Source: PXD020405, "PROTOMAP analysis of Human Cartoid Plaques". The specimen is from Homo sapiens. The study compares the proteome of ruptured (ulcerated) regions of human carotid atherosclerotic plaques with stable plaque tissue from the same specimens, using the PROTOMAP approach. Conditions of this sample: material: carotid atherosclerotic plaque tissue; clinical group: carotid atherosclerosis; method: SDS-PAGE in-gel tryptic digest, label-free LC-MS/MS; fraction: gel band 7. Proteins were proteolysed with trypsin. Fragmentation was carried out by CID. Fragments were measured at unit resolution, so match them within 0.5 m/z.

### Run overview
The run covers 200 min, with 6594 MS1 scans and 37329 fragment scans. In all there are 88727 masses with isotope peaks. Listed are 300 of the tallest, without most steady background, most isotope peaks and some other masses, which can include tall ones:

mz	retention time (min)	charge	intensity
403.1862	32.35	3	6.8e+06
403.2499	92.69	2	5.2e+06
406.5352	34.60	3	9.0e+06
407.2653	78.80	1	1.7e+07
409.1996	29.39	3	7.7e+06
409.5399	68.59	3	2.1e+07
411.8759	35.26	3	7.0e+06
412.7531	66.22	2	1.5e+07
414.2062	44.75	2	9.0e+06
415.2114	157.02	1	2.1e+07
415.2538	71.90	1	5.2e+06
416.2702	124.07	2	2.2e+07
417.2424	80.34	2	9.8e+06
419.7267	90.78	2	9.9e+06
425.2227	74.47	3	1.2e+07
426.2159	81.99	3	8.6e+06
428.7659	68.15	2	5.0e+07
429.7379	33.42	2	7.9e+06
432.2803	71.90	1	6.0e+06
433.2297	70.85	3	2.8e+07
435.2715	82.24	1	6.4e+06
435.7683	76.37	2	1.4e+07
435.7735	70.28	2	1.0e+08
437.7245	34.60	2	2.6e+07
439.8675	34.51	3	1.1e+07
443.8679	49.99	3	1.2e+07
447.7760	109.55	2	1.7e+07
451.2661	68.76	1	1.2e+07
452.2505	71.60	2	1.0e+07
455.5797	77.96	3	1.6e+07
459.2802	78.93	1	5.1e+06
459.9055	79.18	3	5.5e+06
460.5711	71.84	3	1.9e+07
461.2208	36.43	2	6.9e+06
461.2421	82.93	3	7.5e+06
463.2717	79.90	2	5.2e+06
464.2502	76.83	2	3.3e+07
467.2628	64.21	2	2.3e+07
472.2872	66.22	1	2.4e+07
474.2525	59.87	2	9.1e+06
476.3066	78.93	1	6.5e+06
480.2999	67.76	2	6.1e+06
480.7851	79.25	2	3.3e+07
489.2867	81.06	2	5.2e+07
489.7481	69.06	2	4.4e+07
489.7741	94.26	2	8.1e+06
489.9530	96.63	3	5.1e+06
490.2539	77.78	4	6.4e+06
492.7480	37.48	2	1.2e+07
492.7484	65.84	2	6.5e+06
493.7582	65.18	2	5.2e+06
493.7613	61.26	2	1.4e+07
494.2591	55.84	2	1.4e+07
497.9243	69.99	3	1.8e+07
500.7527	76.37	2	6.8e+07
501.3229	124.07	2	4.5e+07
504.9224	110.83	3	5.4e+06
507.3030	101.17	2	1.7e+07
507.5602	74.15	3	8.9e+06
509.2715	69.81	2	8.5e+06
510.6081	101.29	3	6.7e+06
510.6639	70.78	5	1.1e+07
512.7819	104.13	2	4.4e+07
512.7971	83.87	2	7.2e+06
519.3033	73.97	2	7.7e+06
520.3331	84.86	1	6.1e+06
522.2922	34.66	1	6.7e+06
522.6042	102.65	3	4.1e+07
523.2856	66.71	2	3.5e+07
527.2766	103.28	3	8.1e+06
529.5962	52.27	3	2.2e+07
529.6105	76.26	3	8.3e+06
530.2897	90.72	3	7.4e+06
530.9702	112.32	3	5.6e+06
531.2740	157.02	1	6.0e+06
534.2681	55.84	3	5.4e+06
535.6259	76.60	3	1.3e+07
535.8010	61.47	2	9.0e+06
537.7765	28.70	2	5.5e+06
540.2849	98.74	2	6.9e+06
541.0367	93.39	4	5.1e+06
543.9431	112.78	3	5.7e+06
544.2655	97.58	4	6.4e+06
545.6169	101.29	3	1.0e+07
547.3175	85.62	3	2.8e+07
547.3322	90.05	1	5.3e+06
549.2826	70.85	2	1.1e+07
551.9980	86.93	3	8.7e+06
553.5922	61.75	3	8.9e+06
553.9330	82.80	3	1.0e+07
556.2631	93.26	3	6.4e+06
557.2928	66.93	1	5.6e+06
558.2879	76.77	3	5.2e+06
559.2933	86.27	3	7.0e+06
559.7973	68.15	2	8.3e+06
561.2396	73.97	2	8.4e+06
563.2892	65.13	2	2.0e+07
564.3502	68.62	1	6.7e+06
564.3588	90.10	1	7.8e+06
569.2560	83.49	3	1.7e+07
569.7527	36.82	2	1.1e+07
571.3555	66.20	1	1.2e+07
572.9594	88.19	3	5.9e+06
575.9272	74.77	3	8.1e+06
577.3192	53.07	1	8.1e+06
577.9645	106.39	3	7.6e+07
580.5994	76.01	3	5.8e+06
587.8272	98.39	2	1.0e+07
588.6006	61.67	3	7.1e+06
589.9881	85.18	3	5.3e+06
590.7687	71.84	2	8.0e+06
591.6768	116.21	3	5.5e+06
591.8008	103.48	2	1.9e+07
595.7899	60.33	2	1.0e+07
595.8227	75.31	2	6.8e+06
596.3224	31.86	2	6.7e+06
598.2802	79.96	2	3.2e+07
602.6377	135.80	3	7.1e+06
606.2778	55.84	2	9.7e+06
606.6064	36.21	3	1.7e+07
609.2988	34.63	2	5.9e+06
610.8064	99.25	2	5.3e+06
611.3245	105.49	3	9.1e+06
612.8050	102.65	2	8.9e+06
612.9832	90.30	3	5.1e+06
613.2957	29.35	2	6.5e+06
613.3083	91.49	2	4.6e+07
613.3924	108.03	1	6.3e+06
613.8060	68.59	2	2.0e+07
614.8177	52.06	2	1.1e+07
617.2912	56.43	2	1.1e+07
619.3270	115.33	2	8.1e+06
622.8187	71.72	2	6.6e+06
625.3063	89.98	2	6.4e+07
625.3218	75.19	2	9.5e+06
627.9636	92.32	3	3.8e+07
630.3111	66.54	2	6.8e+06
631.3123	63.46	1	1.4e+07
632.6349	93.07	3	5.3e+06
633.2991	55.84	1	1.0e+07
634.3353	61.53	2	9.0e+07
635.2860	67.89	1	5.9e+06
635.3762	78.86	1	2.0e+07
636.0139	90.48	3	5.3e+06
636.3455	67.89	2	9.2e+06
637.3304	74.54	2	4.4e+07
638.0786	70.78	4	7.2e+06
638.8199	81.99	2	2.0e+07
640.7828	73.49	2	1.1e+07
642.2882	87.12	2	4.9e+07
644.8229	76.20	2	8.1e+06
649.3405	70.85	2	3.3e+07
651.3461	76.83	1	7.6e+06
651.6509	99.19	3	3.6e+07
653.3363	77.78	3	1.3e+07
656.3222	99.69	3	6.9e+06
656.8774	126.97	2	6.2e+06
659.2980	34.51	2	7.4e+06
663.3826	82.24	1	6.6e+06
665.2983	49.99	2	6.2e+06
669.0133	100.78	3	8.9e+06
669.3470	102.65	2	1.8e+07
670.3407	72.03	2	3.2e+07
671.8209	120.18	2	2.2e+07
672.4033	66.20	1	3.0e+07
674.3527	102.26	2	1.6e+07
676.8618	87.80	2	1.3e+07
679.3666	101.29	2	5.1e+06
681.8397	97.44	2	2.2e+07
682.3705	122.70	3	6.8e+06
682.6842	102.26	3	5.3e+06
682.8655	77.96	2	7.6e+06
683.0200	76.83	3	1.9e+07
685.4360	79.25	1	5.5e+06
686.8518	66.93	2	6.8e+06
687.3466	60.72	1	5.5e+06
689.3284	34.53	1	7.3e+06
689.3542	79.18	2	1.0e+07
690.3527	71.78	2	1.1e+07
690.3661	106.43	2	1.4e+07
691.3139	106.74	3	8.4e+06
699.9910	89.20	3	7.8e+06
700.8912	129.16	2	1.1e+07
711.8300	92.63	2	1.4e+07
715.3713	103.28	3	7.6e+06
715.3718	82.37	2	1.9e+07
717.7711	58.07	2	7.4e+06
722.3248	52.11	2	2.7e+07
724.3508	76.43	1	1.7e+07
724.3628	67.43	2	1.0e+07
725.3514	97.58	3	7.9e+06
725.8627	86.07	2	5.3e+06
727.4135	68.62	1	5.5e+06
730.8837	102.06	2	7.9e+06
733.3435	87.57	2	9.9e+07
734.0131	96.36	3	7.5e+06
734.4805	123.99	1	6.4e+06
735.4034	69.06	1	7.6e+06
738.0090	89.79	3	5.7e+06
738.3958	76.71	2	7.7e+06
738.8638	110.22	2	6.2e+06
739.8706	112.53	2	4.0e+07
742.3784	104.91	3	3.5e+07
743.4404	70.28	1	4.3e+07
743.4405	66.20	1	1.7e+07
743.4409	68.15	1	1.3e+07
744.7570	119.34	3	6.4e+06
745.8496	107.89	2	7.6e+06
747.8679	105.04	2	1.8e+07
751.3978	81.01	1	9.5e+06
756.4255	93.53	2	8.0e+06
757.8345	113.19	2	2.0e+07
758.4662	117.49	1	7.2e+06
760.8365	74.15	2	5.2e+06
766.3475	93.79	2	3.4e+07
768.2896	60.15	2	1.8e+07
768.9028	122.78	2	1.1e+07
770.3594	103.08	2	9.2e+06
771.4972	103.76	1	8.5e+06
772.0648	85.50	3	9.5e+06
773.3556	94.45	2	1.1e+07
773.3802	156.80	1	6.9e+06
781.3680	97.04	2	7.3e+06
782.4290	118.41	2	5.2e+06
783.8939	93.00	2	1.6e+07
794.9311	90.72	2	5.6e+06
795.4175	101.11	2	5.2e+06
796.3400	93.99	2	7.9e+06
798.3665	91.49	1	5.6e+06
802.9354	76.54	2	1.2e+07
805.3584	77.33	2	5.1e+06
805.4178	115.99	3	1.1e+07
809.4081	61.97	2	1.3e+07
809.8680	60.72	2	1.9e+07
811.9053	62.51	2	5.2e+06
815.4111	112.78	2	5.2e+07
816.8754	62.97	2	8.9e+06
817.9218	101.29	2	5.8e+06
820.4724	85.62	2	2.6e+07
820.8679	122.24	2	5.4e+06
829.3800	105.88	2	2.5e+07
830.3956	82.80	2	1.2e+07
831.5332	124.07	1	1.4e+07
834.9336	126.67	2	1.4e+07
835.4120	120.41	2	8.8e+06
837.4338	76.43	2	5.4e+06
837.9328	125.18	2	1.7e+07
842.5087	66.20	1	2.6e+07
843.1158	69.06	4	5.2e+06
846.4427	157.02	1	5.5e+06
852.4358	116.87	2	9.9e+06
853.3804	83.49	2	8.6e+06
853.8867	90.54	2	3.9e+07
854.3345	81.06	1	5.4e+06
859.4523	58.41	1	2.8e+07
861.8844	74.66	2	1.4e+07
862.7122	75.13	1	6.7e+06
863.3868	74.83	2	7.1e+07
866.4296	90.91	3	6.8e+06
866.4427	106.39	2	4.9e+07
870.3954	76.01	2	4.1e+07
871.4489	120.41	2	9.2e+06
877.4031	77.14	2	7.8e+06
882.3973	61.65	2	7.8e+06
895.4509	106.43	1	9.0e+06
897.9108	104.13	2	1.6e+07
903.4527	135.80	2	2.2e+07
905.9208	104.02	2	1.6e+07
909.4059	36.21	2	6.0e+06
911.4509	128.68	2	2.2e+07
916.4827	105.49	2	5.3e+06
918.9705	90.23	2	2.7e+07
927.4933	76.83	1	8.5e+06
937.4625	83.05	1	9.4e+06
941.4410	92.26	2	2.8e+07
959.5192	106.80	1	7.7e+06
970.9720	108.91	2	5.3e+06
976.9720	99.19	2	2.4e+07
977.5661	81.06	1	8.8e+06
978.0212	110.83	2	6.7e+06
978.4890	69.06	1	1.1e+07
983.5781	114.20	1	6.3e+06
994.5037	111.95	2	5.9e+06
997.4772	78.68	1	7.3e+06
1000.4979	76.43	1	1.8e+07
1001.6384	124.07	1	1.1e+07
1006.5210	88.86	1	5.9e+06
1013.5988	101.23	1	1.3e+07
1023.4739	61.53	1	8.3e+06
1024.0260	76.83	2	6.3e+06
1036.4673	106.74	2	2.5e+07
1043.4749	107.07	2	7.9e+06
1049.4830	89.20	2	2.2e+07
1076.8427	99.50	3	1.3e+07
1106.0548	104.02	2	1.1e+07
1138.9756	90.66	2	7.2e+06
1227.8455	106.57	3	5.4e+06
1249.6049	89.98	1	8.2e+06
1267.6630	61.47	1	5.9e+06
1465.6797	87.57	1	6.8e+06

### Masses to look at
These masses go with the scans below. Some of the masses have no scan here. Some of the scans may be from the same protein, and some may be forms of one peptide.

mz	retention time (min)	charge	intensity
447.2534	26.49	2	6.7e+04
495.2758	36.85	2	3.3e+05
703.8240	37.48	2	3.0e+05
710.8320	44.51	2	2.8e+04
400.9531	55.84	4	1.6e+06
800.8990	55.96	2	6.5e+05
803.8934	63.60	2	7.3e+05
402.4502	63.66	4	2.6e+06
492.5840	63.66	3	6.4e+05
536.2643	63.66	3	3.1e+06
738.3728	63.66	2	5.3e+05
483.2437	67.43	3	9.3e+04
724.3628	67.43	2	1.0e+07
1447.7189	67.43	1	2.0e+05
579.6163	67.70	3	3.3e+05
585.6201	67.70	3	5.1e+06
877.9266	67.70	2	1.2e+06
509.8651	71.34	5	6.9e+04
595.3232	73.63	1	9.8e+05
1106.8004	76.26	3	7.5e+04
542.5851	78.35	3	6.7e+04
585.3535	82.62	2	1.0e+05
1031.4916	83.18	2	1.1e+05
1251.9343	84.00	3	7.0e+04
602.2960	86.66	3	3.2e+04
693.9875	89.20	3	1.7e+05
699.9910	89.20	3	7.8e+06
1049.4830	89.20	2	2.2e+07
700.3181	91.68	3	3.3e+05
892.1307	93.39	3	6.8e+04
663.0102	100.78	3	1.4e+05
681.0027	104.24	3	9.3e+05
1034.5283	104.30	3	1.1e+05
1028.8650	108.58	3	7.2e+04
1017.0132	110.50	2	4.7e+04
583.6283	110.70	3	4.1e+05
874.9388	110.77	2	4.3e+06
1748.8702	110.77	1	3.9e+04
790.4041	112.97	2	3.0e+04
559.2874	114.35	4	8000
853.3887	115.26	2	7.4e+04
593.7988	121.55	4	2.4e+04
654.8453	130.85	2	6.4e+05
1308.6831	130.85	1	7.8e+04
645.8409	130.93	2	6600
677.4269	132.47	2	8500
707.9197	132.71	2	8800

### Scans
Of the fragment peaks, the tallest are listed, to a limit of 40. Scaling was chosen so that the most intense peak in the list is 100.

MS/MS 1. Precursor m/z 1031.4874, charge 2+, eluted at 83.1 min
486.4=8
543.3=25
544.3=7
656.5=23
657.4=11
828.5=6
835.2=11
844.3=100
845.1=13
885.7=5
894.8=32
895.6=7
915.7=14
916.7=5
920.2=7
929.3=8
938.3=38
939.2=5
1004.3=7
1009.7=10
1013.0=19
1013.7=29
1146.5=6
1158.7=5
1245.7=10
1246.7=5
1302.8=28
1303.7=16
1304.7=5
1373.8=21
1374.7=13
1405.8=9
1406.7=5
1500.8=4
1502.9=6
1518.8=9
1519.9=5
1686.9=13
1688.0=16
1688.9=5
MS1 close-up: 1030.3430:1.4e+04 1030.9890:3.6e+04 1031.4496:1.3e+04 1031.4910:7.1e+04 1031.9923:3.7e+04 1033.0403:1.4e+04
Interpreted peaks: y4 (486.4), y5 (543.3), y5 M+1 (544.3), y6 (656.5), y6 M+1 (657.4), y8 (828.5), y17-H2O^2 (835.2), y17^2 (844.3), y18^2 (894.8), y9 (915.7), y9 M+1 (916.7), y19-H2O^2 (929.3), y19^2 (938.3), b12 (1146.5), y11 (1158.7), y12 (1245.7), y12 M+1 (1246.7), y13 (1302.8), y13 M+1 (1303.7), y14 (1373.8), y14 M+1 (1374.7), b15 (1405.8), b15 M+1 (1406.7), b16-H2O (1500.8), y15 (1502.9), b16 (1518.8), b16 M+1 (1519.9), y17 (1686.9), y17 M+1 (1688.0)
Ranking: {"SVSTPSEAGSQDSGDLGPLTR selected as M+1": "very low"}
From: Cytoplasmic dynein 1 intermediate chain 1 (DYNC1I1, O14576), if the peptide is right

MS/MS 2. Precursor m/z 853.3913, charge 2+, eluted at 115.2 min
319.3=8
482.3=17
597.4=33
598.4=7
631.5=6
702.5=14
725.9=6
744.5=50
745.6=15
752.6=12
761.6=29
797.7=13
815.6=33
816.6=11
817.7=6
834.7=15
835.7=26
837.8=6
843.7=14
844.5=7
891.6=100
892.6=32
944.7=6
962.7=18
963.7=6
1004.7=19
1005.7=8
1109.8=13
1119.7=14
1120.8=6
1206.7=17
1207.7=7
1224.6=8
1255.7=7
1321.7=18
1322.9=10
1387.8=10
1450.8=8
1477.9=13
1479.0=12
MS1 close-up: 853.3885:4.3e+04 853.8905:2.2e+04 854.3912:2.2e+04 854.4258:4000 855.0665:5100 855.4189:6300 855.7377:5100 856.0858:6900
Interpreted peaks: y3 (319.3), y4 or b5-H2O (482.3), y5 (597.4), y5 M+1 (598.4), b7 (702.5), y12^2 (725.9), y6 (744.5), y6 M+1 (745.6), y13-H2O^2 (752.6), y13^2 (761.6), b8-H2O (797.7), b8 (815.6), b8 M+1 (816.6), y7 (891.6), y7 M+1 (892.6), b9-H2O (944.7), b9 (962.7), b9 M+1 (963.7), y8 (1004.7), y8 M+1 (1005.7), b10 (1109.8), y9 (1119.7), y9 M+1 (1120.8), y10 (1206.7), b11 (1224.6), y11 (1321.7), y11 M+1 (1322.9), b12 (1387.8), y12 (1450.8)
Ranking: {"ALAEDSDIFFDYSGR": "very high"}
From: Cytoplasmic dynein 1 intermediate chain 1 (DYNC1I1, O14576)

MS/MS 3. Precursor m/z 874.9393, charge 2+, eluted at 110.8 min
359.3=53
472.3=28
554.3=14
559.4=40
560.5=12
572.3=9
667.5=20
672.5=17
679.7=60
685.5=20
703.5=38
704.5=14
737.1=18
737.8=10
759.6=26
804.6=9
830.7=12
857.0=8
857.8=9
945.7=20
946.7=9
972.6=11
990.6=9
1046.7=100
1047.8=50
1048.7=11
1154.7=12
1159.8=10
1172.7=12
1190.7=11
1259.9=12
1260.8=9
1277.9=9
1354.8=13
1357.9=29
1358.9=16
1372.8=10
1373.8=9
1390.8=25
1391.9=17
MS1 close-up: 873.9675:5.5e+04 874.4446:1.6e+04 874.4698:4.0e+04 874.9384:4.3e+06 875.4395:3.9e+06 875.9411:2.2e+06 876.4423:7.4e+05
Interpreted peaks: y3 (359.3), y4 (472.3), y5 (559.4), y5 M+1 (560.5), b5-H2O (572.3), y6 (672.5), y13^2 (679.7), b6-H2O (685.5), b6 (703.5), b6 M+1 (704.5), y14^2 (737.1), y7 (759.6), b7 (804.6), y8 (830.7), y9 (945.7), y9 M+1 (946.7), b9-H2O (972.6), b9 (990.6), y10 (1046.7), y10 M+1 (1047.8), y11 (1159.8), b11-H2O (1172.7), b11 (1190.7), y12 (1260.8), b12 (1277.9), y13 (1357.9), y13 M+1 (1358.9), b13-H2O (1372.8), b13-H2O M+1 (1373.8), b13 (1390.8), b13 M+1 (1391.9)
Ranking: {"EFDPTITDASLSLPSR": "very high"}
From: Caldesmon (CALD1, Q05682)

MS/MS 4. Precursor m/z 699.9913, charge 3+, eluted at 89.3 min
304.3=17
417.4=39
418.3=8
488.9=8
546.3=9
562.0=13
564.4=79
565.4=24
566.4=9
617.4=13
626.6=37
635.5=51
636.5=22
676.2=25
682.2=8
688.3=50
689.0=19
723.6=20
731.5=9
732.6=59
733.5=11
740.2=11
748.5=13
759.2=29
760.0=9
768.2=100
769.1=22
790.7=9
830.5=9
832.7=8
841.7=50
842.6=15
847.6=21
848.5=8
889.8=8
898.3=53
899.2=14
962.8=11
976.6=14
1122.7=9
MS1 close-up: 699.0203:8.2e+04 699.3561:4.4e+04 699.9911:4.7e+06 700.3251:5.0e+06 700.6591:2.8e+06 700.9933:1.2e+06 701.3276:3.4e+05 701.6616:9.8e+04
Interpreted peaks: y2 or b3 (304.3), y3 (417.4), y3 M+1 (418.3), b9^2 (488.9), y10^2 (562.0), y4 (564.4), y4 M+1 (565.4), y11-H2O^2 or y5-H2O (617.4), y11^2 (626.6), y5 (635.5), y5 M+1 (636.5), y12^2 (676.2), b13-H2O^2 (688.3), b14-H2O^2 (723.6), b14^2 (732.6), y13^2 (740.2), b7 (748.5), b15-H2O^2 (759.2), b15^2 (768.2), y14^2 (790.7), b8-NH3 (830.5), b16-H2O^2 (832.7), b16^2 (841.7), b8 (847.6), b8 M+1 (848.5), y16^2 or b17^2 (898.3), b18^2 (962.8), b9 (976.6), y10 (1122.7)
Ranking: {"TTTTNTQVEGDDEAAFLER": "very high"}
From: Caldesmon (CALD1, Q05682)

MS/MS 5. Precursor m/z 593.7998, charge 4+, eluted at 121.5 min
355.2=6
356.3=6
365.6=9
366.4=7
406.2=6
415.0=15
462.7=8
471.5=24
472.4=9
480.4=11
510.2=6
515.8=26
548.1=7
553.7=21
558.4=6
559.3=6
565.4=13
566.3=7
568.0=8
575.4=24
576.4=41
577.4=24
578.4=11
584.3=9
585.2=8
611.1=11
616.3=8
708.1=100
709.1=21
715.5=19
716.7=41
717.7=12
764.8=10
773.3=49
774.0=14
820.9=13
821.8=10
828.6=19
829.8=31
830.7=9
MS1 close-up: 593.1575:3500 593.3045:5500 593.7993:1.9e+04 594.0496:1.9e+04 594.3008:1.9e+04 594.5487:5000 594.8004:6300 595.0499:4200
Interpreted peaks: b7^2 (415.0), b8^2 (471.5), y14^3 (515.8), b10-H2O^2 (568.0), y11^2 (611.1), b5 (616.3), b6 (715.5), y13^2 (716.7), y14^2 (773.3), y15^2 (829.8)
Ranking: {"DKDQEVLLQT[-18.0106]FLDDASPGDKR": "very low", "DKDQEVLLQTFLD[-18.0106]DASPGDKR": "very low", "DKDQEVLLQTFLDD[-18.0106]ASPGDKR": "very low"}
The site of the modification is ambiguous.
From: Apolipoprotein B-100 (APOB, P04114), if the peptide is right

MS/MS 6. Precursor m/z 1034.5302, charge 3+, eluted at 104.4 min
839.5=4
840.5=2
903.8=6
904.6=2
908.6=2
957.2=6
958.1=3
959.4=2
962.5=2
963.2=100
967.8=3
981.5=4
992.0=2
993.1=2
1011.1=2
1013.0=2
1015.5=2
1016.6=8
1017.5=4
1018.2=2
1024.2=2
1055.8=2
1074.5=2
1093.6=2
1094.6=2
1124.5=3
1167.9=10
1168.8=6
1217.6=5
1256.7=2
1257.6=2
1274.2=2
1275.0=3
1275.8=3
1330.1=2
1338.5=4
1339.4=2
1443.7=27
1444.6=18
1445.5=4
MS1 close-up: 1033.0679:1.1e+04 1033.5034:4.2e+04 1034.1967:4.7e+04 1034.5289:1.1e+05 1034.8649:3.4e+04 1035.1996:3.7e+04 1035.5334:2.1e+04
Interpreted peaks: y15^2 (903.8), y25^3 (963.2), y19^2 (1124.5), y20^2 (1167.9), y21^2 (1217.6), y25^2 (1443.7)
Ranking: {"SQPLQNVSTVLQKPNPLYN[+0.9840]QNTDM[+15.9949]VQK": "very low", "SQPLQNVSTVLQKPNPLYNQN[+0.9840]TDM[+15.9949]VQK": "very low", "SQPLQNVSTVLQKPN[+0.9840]PLYNQNTDM[+15.9949]VQK": "very low", "SQPLQNVSTVLQKPNPLYNQ[+0.9840]NTDM[+15.9949]VQK": "very low"}
The site of the modification is ambiguous.
From: Isoform 2 of Clathrin interactor 1 (CLINT1, Q14677-2), if the peptide is right

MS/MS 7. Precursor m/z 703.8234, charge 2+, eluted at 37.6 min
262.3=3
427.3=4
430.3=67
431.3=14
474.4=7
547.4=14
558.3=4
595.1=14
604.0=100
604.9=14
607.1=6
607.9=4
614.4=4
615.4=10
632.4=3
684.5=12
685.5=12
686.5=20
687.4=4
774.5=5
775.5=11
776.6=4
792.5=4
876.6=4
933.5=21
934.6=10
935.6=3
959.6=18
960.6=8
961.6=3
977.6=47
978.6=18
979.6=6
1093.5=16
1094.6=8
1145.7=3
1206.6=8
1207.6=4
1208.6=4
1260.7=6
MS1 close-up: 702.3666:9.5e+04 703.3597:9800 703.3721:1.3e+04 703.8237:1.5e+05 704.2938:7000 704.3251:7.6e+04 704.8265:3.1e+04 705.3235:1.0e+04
Interpreted peaks: y2 (262.3), y4 (430.3), y4 M+1 (431.3), b4 (474.4), y10^2 (547.4), y5 (558.3), y11-H2O^2 (595.1), y11^2 (604.0), b6-H2O (614.4), y6 (615.4), b6 (632.4), b7-H2O (774.5), y7 (775.5), y7 M+1 (776.6), b7 (792.5), y8 (876.6), y9 (933.5), y9 M+1 (934.6), b9-H2O (959.6), b9-H2O M+1 (960.6), b9 (977.6), b9 M+1 (978.6), y10 (1093.5), y10 M+1 (1094.6), b11 (1145.7), y11 (1206.6), y11 M+1 (1207.6), b12 (1260.7)
Ranking: {"TVLC[+57.0215]GTC[+57.0215]GQPADK": "very high"}
From: Prelamin-A/C (LMNA, P02545)

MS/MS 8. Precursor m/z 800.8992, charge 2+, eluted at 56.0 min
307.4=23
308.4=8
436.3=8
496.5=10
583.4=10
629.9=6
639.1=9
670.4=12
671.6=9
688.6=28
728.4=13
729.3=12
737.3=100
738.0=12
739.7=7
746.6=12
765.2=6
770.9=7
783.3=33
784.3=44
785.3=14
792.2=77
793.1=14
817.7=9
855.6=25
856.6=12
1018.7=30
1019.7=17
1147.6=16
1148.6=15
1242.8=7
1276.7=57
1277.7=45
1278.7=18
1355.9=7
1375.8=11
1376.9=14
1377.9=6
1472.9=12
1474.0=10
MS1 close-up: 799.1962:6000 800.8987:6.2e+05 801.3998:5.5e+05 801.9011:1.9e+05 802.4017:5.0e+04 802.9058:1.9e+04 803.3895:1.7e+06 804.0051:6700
Interpreted peaks: y4 (496.5), y5 (583.4), y6 (670.4), y7-H2O (765.2), y7 (783.3), precursor-H2O^2 (792.2), b9 (1018.7), b9 M+1 (1019.7)
Ranking: {"[+42.0106]-MRSSASRLSSFSSR": "high"}
From: Arf-GAP with SH3 domain, ANK repeat and PH domain-containing protein 1 (ASAP1, Q9ULH1)

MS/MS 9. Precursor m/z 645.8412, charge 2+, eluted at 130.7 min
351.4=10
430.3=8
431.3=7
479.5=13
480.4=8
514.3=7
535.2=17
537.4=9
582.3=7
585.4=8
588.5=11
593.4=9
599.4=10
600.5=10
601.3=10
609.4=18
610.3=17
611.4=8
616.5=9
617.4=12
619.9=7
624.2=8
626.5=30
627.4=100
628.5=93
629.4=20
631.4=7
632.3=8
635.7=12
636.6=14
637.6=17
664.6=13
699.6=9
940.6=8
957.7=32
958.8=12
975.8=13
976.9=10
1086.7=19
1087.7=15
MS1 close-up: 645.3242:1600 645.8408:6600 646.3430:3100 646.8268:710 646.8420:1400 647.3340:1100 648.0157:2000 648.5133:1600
Interpreted peaks: none
Ranking: no confident match

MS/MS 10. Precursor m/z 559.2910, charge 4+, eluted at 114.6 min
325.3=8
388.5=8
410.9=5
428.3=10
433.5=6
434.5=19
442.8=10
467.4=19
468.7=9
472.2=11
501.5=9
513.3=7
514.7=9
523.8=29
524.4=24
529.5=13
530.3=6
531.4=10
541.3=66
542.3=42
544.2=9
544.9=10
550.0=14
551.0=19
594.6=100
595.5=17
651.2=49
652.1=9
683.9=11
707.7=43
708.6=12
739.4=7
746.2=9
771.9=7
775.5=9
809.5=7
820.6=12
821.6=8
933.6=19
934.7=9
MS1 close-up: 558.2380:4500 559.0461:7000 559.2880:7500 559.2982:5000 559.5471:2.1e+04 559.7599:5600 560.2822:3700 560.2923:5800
Interpreted peaks: b7^2 (410.9), a5 (501.5), b5 (529.5), b5 M+1 (530.3), y10^2 (594.6), y11^2 (651.2), y12^2 or y18^3 (707.7), b7 (820.6), b7 M+1 (821.6), b8 (933.6), b8 M+1 (934.7)
Ranking: {"LAQSEYQLLADIIPEHHQ[+0.9840]K": "moderate"}
From: Exocyst complex component 7 (EXOC7, Q9UPT5), if the peptide is right

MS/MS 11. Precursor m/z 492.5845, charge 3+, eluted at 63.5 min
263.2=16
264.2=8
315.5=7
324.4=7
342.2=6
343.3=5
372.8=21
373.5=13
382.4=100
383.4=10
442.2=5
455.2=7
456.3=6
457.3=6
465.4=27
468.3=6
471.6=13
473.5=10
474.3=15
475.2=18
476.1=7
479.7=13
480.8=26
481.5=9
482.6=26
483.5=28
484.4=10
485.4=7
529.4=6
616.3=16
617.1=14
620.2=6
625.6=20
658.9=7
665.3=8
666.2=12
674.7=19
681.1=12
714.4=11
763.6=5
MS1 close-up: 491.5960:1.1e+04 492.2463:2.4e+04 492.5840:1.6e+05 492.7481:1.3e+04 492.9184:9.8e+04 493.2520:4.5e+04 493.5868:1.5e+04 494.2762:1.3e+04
Interpreted peaks: b3 (342.2), y11^2 (625.6), b12^2 (665.3), b7 (714.4)
Ranking: {"PEDGLSDDKKPFK": "very high"}
From: Caldesmon (CALD1, Q05682)

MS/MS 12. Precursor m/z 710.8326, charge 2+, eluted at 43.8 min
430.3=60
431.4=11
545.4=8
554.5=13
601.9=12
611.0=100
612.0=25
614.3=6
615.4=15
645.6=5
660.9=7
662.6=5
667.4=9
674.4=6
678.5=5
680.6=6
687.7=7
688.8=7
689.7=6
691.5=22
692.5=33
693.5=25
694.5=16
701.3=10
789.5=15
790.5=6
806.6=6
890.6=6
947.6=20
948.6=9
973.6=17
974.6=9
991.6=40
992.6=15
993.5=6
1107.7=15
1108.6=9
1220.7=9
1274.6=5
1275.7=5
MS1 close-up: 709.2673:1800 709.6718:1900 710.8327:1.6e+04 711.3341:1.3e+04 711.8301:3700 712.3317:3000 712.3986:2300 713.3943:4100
Relative to scan 7, the neutral mass is about 14.02 Da heavier. Shared peaks include that scan's y4 and y6. Shifted by that mass: scan 7's b7 to 806.6, b9 to 991.6, b12 to 1274.6, y7 to 789.5, y8 to 890.6.
Interpreted peaks: y4 (430.3), y4 M+1 (431.4), y10-H2O^2 (545.4), y10^2 (554.5), y11-H2O^2 (601.9), y11^2 (611.0), y6 (615.4), y7 (789.5), y7 M+1 (790.5), b7 (806.6), y8 (890.6), y9 (947.6), y9 M+1 (948.6), b9-H2O (973.6), b9-H2O M+1 (974.6), b9 (991.6), b9 M+1 (992.6), y10 (1107.7), y10 M+1 (1108.6), y11 (1220.7), b12 (1274.6), b12 M+1 (1275.7)
Ranking: {"TVLC[+57.0215]GTC[+71.0371]GQPADK": "high"}
From: Prelamin-A/C (LMNA, P02545)

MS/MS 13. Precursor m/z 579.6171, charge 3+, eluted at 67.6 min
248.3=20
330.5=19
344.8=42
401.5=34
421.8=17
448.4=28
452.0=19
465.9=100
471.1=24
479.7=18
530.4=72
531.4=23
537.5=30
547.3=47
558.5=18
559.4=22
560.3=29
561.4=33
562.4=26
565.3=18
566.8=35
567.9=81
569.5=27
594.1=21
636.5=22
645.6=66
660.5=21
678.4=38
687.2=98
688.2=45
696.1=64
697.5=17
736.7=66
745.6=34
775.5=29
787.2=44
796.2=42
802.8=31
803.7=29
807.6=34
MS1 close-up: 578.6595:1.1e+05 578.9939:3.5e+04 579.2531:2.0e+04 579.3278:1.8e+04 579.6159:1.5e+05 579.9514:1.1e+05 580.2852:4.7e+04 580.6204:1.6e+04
Interpreted peaks: y2 (248.3), b5^2 (344.8), b6^2 (401.5), y4 (448.4), b7^2 (465.9), b8^2 (530.4), b4-H2O or y5-H2O (559.4), b4-NH3 or y5-NH3 (560.3), b10-H2O^2 (636.5), b10^2 (645.6), y6-H2O or a5 (660.5), y6 (678.4), b11^2 (696.1), b12^2 (745.6), b13^2 (796.2), y7 (807.6)
Ranking: {"QERYE[-18.0106]IEETETVTK": "low", "QE[-18.0106]RYEIEETETVTK": "very low"}
The site of the modification is ambiguous.
From: Caldesmon (CALD1, Q05682)

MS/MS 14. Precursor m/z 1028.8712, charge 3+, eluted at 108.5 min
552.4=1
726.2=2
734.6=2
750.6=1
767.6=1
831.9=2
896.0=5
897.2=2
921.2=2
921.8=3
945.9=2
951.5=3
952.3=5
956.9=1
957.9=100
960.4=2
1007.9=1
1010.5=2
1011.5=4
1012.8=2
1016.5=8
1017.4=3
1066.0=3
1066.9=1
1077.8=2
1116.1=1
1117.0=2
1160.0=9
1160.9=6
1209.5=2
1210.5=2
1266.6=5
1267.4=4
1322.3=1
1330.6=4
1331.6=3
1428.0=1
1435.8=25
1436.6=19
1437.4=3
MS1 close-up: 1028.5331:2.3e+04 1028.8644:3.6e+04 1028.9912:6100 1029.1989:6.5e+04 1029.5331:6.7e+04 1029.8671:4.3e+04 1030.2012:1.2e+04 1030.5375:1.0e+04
Interpreted peaks: y17^2 (1016.5), y18^2 (1066.0), y20^2 (1160.0), y21^2 (1209.5), y22^2 (1266.6), y23^2 (1330.6)
Ranking: {"SQPLQNVSTVLQKPNPLYNQNTDMVQK": "high"}
From: Isoform 2 of Clathrin interactor 1 (CLINT1, Q14677-2)

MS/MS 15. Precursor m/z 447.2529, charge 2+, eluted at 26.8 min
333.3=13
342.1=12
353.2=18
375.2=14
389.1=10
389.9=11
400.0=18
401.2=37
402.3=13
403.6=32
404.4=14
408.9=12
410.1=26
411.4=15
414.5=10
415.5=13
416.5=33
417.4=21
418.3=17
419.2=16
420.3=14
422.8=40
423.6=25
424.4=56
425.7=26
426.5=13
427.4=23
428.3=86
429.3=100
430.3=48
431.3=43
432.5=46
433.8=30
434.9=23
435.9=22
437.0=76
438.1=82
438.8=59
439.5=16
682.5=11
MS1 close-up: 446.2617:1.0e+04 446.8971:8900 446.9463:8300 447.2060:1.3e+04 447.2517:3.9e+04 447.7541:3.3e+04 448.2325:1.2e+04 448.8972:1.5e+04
Interpreted peaks: none
Ranking: unassigned

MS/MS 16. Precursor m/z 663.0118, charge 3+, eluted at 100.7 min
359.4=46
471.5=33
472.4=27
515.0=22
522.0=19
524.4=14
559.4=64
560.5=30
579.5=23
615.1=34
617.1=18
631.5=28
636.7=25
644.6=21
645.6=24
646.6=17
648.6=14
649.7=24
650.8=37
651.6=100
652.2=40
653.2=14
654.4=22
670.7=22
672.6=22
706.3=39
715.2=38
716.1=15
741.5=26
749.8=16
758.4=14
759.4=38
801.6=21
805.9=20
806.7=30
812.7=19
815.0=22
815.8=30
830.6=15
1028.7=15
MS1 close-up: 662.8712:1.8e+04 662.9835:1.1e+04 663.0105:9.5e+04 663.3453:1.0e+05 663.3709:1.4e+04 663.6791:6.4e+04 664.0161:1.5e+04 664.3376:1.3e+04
Interpreted peaks: y3 (359.4), y4 (472.4), y10^2 (515.0), b9^2 (522.0), y5 (559.4), y5 M+1 (560.5), b10^2 (579.5), b11^2 (615.1), b5-NH3 (631.5), y13^2 (670.7), y6 (672.6), b13^2 (715.2), y7-H2O (741.5), b14^2 (758.4), y7 (759.4), y15^2 (801.6), y8-H2O (812.7), b15^2 (815.0), y8 (830.6), y10 (1028.7)
Ranking: {"QKEFDPTIT[-18.0106]DASLSLPSR": "low", "QKEFDPTITD[-18.0106]ASLSLPSR": "very low", "QKEFDPT[-18.0106]ITDASLSLPSR": "very low"}
The site of the modification is ambiguous.
From: Caldesmon (CALD1, Q05682)

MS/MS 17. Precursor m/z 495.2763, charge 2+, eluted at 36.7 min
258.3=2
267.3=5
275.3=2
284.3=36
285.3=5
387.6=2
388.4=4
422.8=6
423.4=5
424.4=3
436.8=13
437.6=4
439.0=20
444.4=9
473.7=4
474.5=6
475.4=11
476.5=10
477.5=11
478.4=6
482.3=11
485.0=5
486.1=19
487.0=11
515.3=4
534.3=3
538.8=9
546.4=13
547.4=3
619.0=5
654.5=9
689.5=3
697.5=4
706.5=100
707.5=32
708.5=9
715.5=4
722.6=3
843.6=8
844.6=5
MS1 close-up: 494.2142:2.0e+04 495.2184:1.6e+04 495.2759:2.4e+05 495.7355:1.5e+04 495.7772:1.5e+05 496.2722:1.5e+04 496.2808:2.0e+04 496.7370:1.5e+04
Interpreted peaks: y2 (275.3), y3 (388.4), y7^2 (439.0), precursor-H2O^2 (486.1), b6-H2O (697.5), b6 (715.5), b7 (843.6), b7 M+1 (844.6)
Ranking: {"LC[+57.0215]ISQIQK": "low", "LC[+57.0215]LSQLQK": "low"}
These differ only by I and L, which have the same mass.
From: BTB/POZ domain-containing protein 16 (BTBD16, Q32M84) (or a close relative)

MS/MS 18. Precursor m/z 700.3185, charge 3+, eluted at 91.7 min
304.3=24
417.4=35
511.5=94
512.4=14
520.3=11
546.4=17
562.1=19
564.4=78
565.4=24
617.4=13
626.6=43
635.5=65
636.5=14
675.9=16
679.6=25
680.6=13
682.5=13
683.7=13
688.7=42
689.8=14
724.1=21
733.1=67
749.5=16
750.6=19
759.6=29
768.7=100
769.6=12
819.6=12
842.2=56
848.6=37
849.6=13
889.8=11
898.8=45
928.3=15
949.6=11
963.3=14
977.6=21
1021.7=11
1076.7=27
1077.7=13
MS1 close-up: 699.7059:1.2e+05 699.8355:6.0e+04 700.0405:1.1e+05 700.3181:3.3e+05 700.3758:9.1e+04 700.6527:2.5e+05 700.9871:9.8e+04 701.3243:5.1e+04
Against scan 4, this peptide measures about 0.98 Da heavier. Shared peaks include scan 4's b16^2, b18^2, y3, y4, y5, y10^2, y11^2 and y12^2.
Interpreted peaks: y2 or b3 (304.3), y3 (417.4), b5 (520.3), y4-H2O (546.4), y10^2 (562.1), y4 (564.4), y4 M+1 (565.4), y11-H2O^2 or y5-H2O (617.4), y11^2 (626.6), y5 (635.5), y5 M+1 (636.5), y12^2 (675.9), b13-H2O^2 (688.7), b14-H2O^2 (724.1), b14^2 (733.1), b7 (749.5), b15-H2O^2 (759.6), b15^2 (768.7), b16^2 (842.2), b8 (848.6), b8 M+1 (849.6), y16^2 or b17^2 (898.8), b18^2 (963.3), b9 (977.6)
Ranking: {"TTTTN[+0.9840]TQVEGDDEAAFLER": "moderate", "TTTTNTQ[+0.9840]VEGDDEAAFLER": "very low"}
The site of the modification is ambiguous.
From: Caldesmon (CALD1, Q05682), if the peptide is right

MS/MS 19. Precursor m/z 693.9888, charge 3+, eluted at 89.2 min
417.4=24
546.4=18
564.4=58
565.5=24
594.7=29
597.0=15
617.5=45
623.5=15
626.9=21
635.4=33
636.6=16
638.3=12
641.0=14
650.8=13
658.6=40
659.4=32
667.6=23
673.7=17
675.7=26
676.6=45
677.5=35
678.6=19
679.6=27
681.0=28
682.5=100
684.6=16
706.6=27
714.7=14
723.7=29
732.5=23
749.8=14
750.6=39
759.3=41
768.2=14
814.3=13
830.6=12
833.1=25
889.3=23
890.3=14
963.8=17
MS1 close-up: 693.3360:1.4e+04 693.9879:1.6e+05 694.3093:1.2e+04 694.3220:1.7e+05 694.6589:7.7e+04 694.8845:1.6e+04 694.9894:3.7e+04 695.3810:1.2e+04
Interpreted peaks: none
Ranking: no reliable match

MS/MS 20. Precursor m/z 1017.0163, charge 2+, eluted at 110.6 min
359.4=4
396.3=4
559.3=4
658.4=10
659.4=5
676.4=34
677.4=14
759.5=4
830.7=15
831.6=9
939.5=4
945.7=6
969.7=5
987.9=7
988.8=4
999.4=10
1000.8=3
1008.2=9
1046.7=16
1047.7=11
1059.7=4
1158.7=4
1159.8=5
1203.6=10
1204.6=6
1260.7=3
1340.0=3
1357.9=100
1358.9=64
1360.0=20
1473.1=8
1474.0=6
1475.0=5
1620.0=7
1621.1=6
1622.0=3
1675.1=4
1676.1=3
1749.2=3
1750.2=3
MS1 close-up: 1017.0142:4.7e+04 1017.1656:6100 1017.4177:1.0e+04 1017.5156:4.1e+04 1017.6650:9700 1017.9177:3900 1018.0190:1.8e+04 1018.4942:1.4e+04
Against scan 3, the neutral mass is about 284.15 Da heavier. Shared peaks include scan 3's y3, y7, y8, y9, y10, y11, y12 and y13. Moved by the same mass: that scan's b13 to 1675.1 (b15 here).
Interpreted peaks: y3 (359.4), b3-H2O (396.3), b5-H2O (658.4), b5 (676.4), b5 M+1 (677.4), y7 (759.5), y8 (830.7), y8 M+1 (831.6), y9 (945.7), b8-H2O (969.7), precursor-H2O^2 (1008.2), y10 (1046.7), y10 M+1 (1047.7), y11 (1159.8), b10 (1203.6), b10 M+1 (1204.6), y12 (1260.7), y13 (1357.9), y13 M+1 (1358.9), y15 (1620.0), y15 M+1 (1621.1), b15 (1675.1), b15 M+1 (1676.1), y16 (1749.2), y16 M+1 (1750.2)
Ranking: {"[+27.9949]-QKEFDPTITDASLSLPSR": "moderate"}
From: Caldesmon (CALD1, Q05682), if the peptide is right

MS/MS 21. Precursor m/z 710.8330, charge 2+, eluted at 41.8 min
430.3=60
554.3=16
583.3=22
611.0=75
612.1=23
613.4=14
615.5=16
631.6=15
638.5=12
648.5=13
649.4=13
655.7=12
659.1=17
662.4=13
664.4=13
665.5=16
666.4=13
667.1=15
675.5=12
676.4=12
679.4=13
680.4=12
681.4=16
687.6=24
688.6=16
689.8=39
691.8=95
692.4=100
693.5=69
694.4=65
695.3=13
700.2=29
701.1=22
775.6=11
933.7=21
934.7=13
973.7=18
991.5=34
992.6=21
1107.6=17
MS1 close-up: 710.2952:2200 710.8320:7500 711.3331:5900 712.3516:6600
Same precursor as scan 12, but 2 min earlier. A modification may sit on another residue here, which would move the fragments between the two sites. Recurring here: that scan's b9, y4, y6, y10, y10^2 and y11^2.
Interpreted peaks: y4 (430.3), y10^2 (554.3), y11^2 (611.0), y6 (615.5), y7 (775.6), y9 (933.7), y9 M+1 (934.7), b9-H2O (973.7), b9 (991.5), b9 M+1 (992.6), y10 (1107.6)
Ranking: {"TVLC[+71.0371]GTC[+57.0215]GQPADK": "high"}
From: Prelamin-A/C (LMNA, P02545)

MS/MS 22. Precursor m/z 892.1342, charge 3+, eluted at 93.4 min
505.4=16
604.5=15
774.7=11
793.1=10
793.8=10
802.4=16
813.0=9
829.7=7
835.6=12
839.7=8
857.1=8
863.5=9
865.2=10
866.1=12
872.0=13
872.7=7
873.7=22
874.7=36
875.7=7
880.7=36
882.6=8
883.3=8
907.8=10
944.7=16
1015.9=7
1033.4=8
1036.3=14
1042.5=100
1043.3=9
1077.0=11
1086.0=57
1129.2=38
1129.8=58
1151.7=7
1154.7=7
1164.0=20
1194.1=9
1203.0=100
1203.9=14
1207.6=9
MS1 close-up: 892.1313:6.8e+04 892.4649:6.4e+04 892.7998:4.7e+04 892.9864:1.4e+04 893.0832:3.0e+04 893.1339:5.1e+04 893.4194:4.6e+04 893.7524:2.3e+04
Interpreted peaks: y5 or b5 (505.4), y6 (604.5), y7 (774.7), y15^2 (793.1), y24^3 (802.4), b18-H2O^2 (857.1), b18^2 (866.1), y17^2 (872.0), y18^2 (907.8), y9 (944.7), y10 (1015.9), y21-H2O^2 (1033.4), b21^2 (1036.3), y21^2 (1042.5), y22^2 or b22^2 (1086.0), y23^2 (1129.2), b24-H2O^2 (1154.7), b24^2 (1164.0), y24^2 (1203.0), b25^2 (1207.6)
Ranking: {"GNVFSSPTAAGTPNKETAGLK[+42.0106]VGVSSR": "moderate", "GNVFSSPTAAGTPNK[+42.0106]ETAGLKVGVSSR": "very low"}
The site of the modification is ambiguous.
From: Caldesmon (CALD1, Q05682), if the peptide is right

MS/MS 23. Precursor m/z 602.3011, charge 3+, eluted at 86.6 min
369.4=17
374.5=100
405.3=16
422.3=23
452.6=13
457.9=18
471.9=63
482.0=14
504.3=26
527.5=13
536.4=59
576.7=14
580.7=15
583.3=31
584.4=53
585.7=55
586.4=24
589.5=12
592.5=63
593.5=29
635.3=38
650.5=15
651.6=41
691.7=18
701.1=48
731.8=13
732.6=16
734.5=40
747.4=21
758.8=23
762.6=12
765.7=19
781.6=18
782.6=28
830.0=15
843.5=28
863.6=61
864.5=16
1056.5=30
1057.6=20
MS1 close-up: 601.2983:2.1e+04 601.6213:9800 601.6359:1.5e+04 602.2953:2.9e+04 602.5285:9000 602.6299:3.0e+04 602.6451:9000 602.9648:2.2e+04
Interpreted peaks: y3 (405.3), b8^2 (422.3), b9^2 (471.9), y8^2 (482.0), y4 (504.3), b10-H2O^2 (527.5), b10^2 (536.4), b11^2 (585.7), y5 (635.3), b12^2 (651.6), b13^2 (701.1), y6 (734.5), b14^2 (765.7), b15^2 (830.0), b8 (843.5), y7 (863.6), y7 M+1 (864.5)
Ranking: {"RGSIGEN[+0.9840]QVEVMVEEK": "low", "RGSIGENQ[+0.9840]VEVMVEEK": "very low"}
The site of the modification is ambiguous.
From: Caldesmon (CALD1, Q05682)

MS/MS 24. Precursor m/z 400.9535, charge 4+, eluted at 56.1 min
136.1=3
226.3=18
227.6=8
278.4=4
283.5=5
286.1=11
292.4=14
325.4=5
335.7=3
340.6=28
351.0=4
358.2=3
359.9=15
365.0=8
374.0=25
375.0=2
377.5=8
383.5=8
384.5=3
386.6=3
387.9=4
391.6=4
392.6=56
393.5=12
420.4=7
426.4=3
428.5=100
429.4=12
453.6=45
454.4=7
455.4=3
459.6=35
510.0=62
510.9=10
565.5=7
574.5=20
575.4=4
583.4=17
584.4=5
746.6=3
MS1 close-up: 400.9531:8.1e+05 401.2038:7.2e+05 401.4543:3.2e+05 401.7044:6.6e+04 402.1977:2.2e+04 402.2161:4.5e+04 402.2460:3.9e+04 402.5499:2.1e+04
Interpreted peaks: y5^2 (292.4), y6^2 (335.7), b9^3 (340.6), y7^2 (392.6), b9^2 (510.0), y5 (583.4), y5 M+1 (584.4)
Ranking: {"[+42.0106]-MRSSASRLSSFSSR": "moderate"}
From: Arf-GAP with SH3 domain, ANK repeat and PH domain-containing protein 1 (ASAP1, Q9ULH1), if the peptide is right

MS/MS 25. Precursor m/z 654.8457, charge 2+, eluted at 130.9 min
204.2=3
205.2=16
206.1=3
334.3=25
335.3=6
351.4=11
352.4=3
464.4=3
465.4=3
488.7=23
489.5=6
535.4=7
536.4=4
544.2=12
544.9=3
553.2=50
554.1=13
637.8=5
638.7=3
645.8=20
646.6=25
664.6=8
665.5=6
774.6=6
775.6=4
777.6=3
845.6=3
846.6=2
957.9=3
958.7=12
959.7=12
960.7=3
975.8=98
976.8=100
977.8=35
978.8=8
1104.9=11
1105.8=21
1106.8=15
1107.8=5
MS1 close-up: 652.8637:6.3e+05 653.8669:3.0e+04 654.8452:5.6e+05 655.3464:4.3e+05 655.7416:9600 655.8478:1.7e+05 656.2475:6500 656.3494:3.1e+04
Interpreted peaks: y2 (204.2), b2 (205.2), b3 (334.3), y3 (351.4), y3 M+1 (352.4), y4 (464.4), y9^2 (488.7), y5 (535.4), y10-H2O^2 (544.2), y10^2 (553.2), y6 (664.6), b7 (774.6), b7 M+1 (775.6), y7 (777.6), b8 (845.6), y9-H2O (957.9), b9 (958.7), y9 (975.8), y10 (1104.9), b10 (1105.8), b10 M+1 (1106.8)
Ranking: {"GFEPTLEALFGK": "very high"}
From: Apolipoprotein B-100 (APOB, P04114)

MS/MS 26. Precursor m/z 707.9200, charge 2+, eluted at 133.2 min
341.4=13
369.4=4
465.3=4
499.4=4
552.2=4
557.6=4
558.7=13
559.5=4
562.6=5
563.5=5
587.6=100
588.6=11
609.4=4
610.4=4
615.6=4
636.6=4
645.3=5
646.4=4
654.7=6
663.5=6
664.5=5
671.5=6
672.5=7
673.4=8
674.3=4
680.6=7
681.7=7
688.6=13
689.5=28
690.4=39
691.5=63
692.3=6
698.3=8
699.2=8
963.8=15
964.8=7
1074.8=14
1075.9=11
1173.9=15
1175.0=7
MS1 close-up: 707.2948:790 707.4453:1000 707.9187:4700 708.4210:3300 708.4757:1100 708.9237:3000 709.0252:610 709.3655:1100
Interpreted peaks: none
Ranking: no confident match

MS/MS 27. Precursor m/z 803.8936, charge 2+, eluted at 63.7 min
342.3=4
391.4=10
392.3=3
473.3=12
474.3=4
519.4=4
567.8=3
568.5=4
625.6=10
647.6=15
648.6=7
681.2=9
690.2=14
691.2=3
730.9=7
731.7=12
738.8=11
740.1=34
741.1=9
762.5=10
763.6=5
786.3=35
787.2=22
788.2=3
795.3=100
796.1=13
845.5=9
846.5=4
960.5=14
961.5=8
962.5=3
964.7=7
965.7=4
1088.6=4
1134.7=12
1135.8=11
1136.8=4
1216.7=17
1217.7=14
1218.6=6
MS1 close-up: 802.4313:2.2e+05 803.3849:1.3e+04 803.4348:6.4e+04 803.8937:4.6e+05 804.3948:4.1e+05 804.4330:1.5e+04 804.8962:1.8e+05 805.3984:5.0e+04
Compared with scan 11, the neutral mass is about 131.04 Da heavier. The peaks in common include scan 11's y11^2. Shifted by that mass: that scan's b3 to 473.3 (b4 here), b7 to 845.5 (b8 here).
Interpreted peaks: y3 (391.4), y3 M+1 (392.3), b4 (473.3), b4 M+1 (474.3), y4 (519.4), y11^2 (625.6), y5 (647.6), y5 M+1 (648.6), y12^2 (690.2), y13^2 (738.8), y6 (762.5), y6 M+1 (763.6), precursor-H2O^2 (795.3), b8 (845.5), b8 M+1 (846.5), b9 (960.5), b9 M+1 (961.5), y8 (964.7), y8 M+1 (965.7), b10 (1088.6), y10 (1134.7), y10 M+1 (1135.8), b11 (1216.7), b11 M+1 (1217.7)
Ranking: {"MPEDGLSDDKKPFK": "very high"}
From: Caldesmon (CALD1, Q05682)

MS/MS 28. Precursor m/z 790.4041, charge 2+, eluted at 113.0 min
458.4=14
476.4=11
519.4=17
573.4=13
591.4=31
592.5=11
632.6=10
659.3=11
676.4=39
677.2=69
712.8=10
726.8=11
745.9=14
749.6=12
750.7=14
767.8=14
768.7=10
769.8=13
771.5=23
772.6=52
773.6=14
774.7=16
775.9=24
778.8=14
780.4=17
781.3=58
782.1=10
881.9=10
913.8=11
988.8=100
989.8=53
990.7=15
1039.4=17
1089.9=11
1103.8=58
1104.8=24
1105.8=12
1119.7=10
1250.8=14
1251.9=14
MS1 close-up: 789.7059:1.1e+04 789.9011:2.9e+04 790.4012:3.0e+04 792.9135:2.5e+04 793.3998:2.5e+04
Interpreted peaks: b5-H2O (458.4), b5 (476.4), y5 (519.4), b6-H2O (573.4), b6 (591.4), b6 M+1 (592.5), y6 (632.6), y12^2 (676.4), precursor-H2O^2 (781.3), y9 (988.8), y9 M+1 (989.8), y10 (1103.8), y10 M+1 (1104.8), y11 (1250.8), y11 M+1 (1251.9)
Ranking: {"AGVTFDPVC[+57.0215]LSGISR selected as M+1": "high"}
From: Protein-glucosylgalactosylhydroxylysine glucosidase (PGGHG, Q32M88)

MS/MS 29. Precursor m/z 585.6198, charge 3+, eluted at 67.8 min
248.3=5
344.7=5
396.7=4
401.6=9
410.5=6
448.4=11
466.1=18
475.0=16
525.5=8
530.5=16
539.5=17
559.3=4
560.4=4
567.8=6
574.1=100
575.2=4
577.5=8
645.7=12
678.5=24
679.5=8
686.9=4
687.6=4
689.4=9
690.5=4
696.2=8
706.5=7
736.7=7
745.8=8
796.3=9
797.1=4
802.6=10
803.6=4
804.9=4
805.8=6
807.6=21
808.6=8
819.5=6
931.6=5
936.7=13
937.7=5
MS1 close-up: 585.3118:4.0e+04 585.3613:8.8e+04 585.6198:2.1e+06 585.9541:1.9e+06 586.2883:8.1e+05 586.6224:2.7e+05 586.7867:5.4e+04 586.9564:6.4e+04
Interpreted peaks: y2 (248.3), b6^2 (410.5), y4 (448.4), b7-H2O^2 (466.1), b7^2 (475.0), y9^2 (525.5), b8-H2O^2 (530.5), b8^2 (539.5), b10-H2O^2 (645.7), y6 (678.5), y6 M+1 (679.5), b5-NH3 (689.4), b5-NH3 M+1 (690.5), b11-H2O^2 (696.2), b5 (706.5), b13-H2O^2 (796.3), b6-NH3 (802.6), b6-NH3 M+1 (803.6), y7 (807.6), y7 M+1 (808.6), b6 (819.5), b7-NH3 (931.6), y8 (936.7), y8 M+1 (937.7)
Ranking: {"QERYEIEETETVTK": "very high"}
From: Caldesmon (CALD1, Q05682)

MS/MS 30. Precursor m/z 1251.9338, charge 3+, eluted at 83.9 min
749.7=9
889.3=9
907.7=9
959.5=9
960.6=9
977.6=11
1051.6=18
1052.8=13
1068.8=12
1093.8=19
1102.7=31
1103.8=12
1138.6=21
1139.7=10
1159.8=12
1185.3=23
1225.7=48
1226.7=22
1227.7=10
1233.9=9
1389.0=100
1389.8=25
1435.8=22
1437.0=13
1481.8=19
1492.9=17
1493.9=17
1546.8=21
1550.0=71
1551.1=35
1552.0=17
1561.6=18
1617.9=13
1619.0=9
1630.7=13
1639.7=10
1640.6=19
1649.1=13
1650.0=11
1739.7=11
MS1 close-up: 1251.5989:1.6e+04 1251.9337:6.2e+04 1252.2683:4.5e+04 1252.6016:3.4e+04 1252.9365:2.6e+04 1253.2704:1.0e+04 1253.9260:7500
Interpreted peaks: y7 (749.7), y19^2 (889.3), y9 (907.7), b9-H2O (959.5), b9 or y10-NH3 (977.6), y11 (1051.6), y24^2 (1068.8), b23-H2O^2 (1093.8), b23^2 (1102.7), y12 (1138.6), y12 M+1 (1139.7), b25^2 (1159.8), y38^3 (1185.3), y13 (1225.7), y13 M+1 (1226.7), y31^2 (1389.0), y15 (1435.8), y15 M+1 (1437.0), y16 (1492.9), y16 M+1 (1493.9), b15 (1546.8), y17 (1550.0), y17 M+1 (1551.1), y34^2 (1561.6), b16 (1617.9), b16 M+1 (1619.0), b36^2 (1639.7), y36^2 (1640.6), y18 (1649.1), y18 M+1 (1650.0), b38^2 (1739.7)
Ranking: {"TVLC[+57.0215]GTC[+57.0215]GQPADKASASGSGAQVGGPISSGSSASSVTVTR selected as M+1": "low", "TVLC[+57.0215]GTC[+57.0215]GQ[+0.9840]PADKASASGSGAQVGGPISSGSSASSVTVTR": "very low", "TVLC[+57.0215]GTC[+57.0215]GQPADKASASGSGAQ[+0.9840]VGGPISSGSSASSVTVTR": "very low"}
From: Prelamin-A/C (LMNA, P02545), if the peptide is right

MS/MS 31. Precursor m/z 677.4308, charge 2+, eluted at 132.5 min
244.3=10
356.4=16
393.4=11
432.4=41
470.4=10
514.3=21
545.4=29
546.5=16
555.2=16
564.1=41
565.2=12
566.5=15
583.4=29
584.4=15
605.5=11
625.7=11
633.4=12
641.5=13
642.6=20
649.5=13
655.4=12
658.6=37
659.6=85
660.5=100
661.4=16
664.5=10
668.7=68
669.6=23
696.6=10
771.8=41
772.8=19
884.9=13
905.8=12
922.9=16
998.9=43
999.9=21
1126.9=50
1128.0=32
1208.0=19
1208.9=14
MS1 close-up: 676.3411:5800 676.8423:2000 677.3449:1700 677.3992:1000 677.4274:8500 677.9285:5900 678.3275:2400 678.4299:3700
Interpreted peaks: b3 (356.4), y4 (432.4), b4 (470.4), y5 (545.4), y10^2 (564.1), b5-NH3 (566.5), b5 (583.4), b5 M+1 (584.4), y6 (658.6), precursor-H2O^2 (668.7), b6 (696.6), y7 (771.8), y7 M+1 (772.8), y8 (884.9), b8-NH3 (905.8), b8 (922.9), y9 (998.9), y9 M+1 (999.9), y10 (1126.9), y10 M+1 (1128.0), b11 (1208.0), b11 M+1 (1208.9)
Ranking: {"NLQNLLILTAIK": "very high"}
From: Clathrin heavy chain 2 (CLTCL1, P53675) (or a close relative)

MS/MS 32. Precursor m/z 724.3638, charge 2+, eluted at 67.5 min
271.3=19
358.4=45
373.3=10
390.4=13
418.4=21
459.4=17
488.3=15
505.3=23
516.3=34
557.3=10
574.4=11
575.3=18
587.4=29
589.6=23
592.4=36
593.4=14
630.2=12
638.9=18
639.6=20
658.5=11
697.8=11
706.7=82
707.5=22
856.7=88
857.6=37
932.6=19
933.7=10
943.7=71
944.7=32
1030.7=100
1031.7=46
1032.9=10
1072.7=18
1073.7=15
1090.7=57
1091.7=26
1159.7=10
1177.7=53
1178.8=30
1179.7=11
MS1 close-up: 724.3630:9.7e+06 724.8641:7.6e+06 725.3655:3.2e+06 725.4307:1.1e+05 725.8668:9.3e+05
Interpreted peaks: b3 (271.3), y3 (358.4), a4 (390.4), b4 (418.4), y4 (459.4), b5-NH3 (488.3), b5 (505.3), b6-H2O (574.4), b6-NH3 (575.3), y6 (587.4), y12^2 (589.6), b6 (592.4), b6 M+1 (593.4), y13-H2O^2 (630.2), y13^2 (638.9), y7 (658.5), y9 (856.7), y9 M+1 (857.6), b10 (932.6), b10 M+1 (933.7), y10 (943.7), y10 M+1 (944.7), y11 (1030.7), y11 M+1 (1031.7), b12-H2O (1072.7), b12 (1090.7), b12 M+1 (1091.7), y12-H2O or a13 (1159.7), y12 (1177.7), y12 M+1 (1178.8)
Ranking: {"GNVFSSPTAAGTPNK": "very high"}
From: Caldesmon (CALD1, Q05682)

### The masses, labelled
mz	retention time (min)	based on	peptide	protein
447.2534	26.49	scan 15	unknown	-
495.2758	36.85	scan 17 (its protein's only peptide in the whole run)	LC[+57.0215]ISQIQK (I or L uncertain)	BTBD16 (or a close relative) (rests on one peptide)
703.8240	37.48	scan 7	TVLC[+57.0215]GTC[+57.0215]GQPADK	LMNA
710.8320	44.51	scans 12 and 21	TVLC[+57.0215]GTC[+71.0371]GQPADK	LMNA
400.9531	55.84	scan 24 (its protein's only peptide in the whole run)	[+42.0106]-MRSSASRLSSFSSR (uncertain)	ASAP1, if the peptide is right (rests on one peptide)
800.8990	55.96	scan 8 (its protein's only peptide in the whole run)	[+42.0106]-MRSSASRLSSFSSR	ASAP1 (rests on one peptide)
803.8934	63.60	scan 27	MPEDGLSDDKKPFK	CALD1
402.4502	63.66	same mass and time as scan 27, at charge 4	MPEDGLSDDKKPFK	CALD1
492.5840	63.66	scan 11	PEDGLSDDKKPFK	CALD1
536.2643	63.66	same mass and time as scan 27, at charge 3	MPEDGLSDDKKPFK	CALD1
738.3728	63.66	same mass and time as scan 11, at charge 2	PEDGLSDDKKPFK	CALD1
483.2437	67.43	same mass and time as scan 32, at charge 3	GNVFSSPTAAGTPNK	CALD1
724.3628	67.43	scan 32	GNVFSSPTAAGTPNK	CALD1
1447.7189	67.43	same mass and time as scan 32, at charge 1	GNVFSSPTAAGTPNK	CALD1
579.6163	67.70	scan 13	QERYE[-18.0106]IEETETVTK (site uncertain)	CALD1
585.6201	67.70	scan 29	QERYEIEETETVTK	CALD1
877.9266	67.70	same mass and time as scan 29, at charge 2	QERYEIEETETVTK	CALD1
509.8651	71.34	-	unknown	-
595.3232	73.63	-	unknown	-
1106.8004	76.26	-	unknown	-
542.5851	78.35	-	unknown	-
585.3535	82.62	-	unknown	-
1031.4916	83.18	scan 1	SVSTPSEAGSQDSGDLGPLTR selected as M+1 (only a guess)	DYNC1I1, if the peptide is right
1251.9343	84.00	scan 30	TVLC[+57.0215]GTC[+57.0215]GQPADKASASGSGAQVGGPISSGSSASSVTVTR selected as M+1 (only a guess)	LMNA, if the peptide is right
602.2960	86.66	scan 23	RGSIGEN[+0.9840]QVEVMVEEK (site uncertain)	CALD1
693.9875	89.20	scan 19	unknown	-
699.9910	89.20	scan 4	TTTTNTQVEGDDEAAFLER	CALD1
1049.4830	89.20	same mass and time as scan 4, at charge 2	TTTTNTQVEGDDEAAFLER	CALD1
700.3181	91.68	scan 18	TTTTN[+0.9840]TQVEGDDEAAFLER (uncertain)	CALD1, if the peptide is right
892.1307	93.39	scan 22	GNVFSSPTAAGTPNKETAGLK[+42.0106]VGVSSR (uncertain)	CALD1, if the peptide is right
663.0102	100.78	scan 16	QKEFDPTIT[-18.0106]DASLSLPSR (site uncertain)	CALD1
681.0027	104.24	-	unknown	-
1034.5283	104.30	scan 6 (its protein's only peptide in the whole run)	SQPLQNVSTVLQKPNPLYN[+0.9840]QNTDM[+15.9949]VQK (only a guess)	CLINT1, if the peptide is right (rests on one peptide)
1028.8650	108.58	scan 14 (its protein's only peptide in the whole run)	SQPLQNVSTVLQKPNPLYNQNTDMVQK	CLINT1 (rests on one peptide)
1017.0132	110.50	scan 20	[+27.9949]-QKEFDPTITDASLSLPSR (uncertain)	CALD1, if the peptide is right
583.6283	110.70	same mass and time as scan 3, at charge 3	EFDPTITDASLSLPSR	CALD1
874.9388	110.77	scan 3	EFDPTITDASLSLPSR	CALD1
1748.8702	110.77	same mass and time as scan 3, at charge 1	EFDPTITDASLSLPSR	CALD1
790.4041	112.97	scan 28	AGVTFDPVC[+57.0215]LSGISR selected as M+1	PGGHG
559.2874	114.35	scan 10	LAQSEYQLLADIIPEHHQ[+0.9840]K (uncertain)	EXOC7, if the peptide is right
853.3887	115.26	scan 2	ALAEDSDIFFDYSGR	DYNC1I1
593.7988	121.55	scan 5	DKDQEVLLQT[-18.0106]FLDDASPGDKR (only a guess)	APOB, if the peptide is right
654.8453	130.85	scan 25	GFEPTLEALFGK	APOB
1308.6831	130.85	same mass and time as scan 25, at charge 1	GFEPTLEALFGK	APOB
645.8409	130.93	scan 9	unknown	-
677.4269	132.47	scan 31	NLQNLLILTAIK	CLTCL1 (or a close relative)
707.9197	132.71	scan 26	unknown	-

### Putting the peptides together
- Scans 3, 4, 11, 13, 16, 23, 27, 29 and 32: 8 peptides of Caldesmon (CALD1, Q05682). These scans cover residues 81-99, 118-135, 157-170, 200-215, 622-635 and 719-733 of its 793 residues. Scans 18, 20 and 22 may belong here too.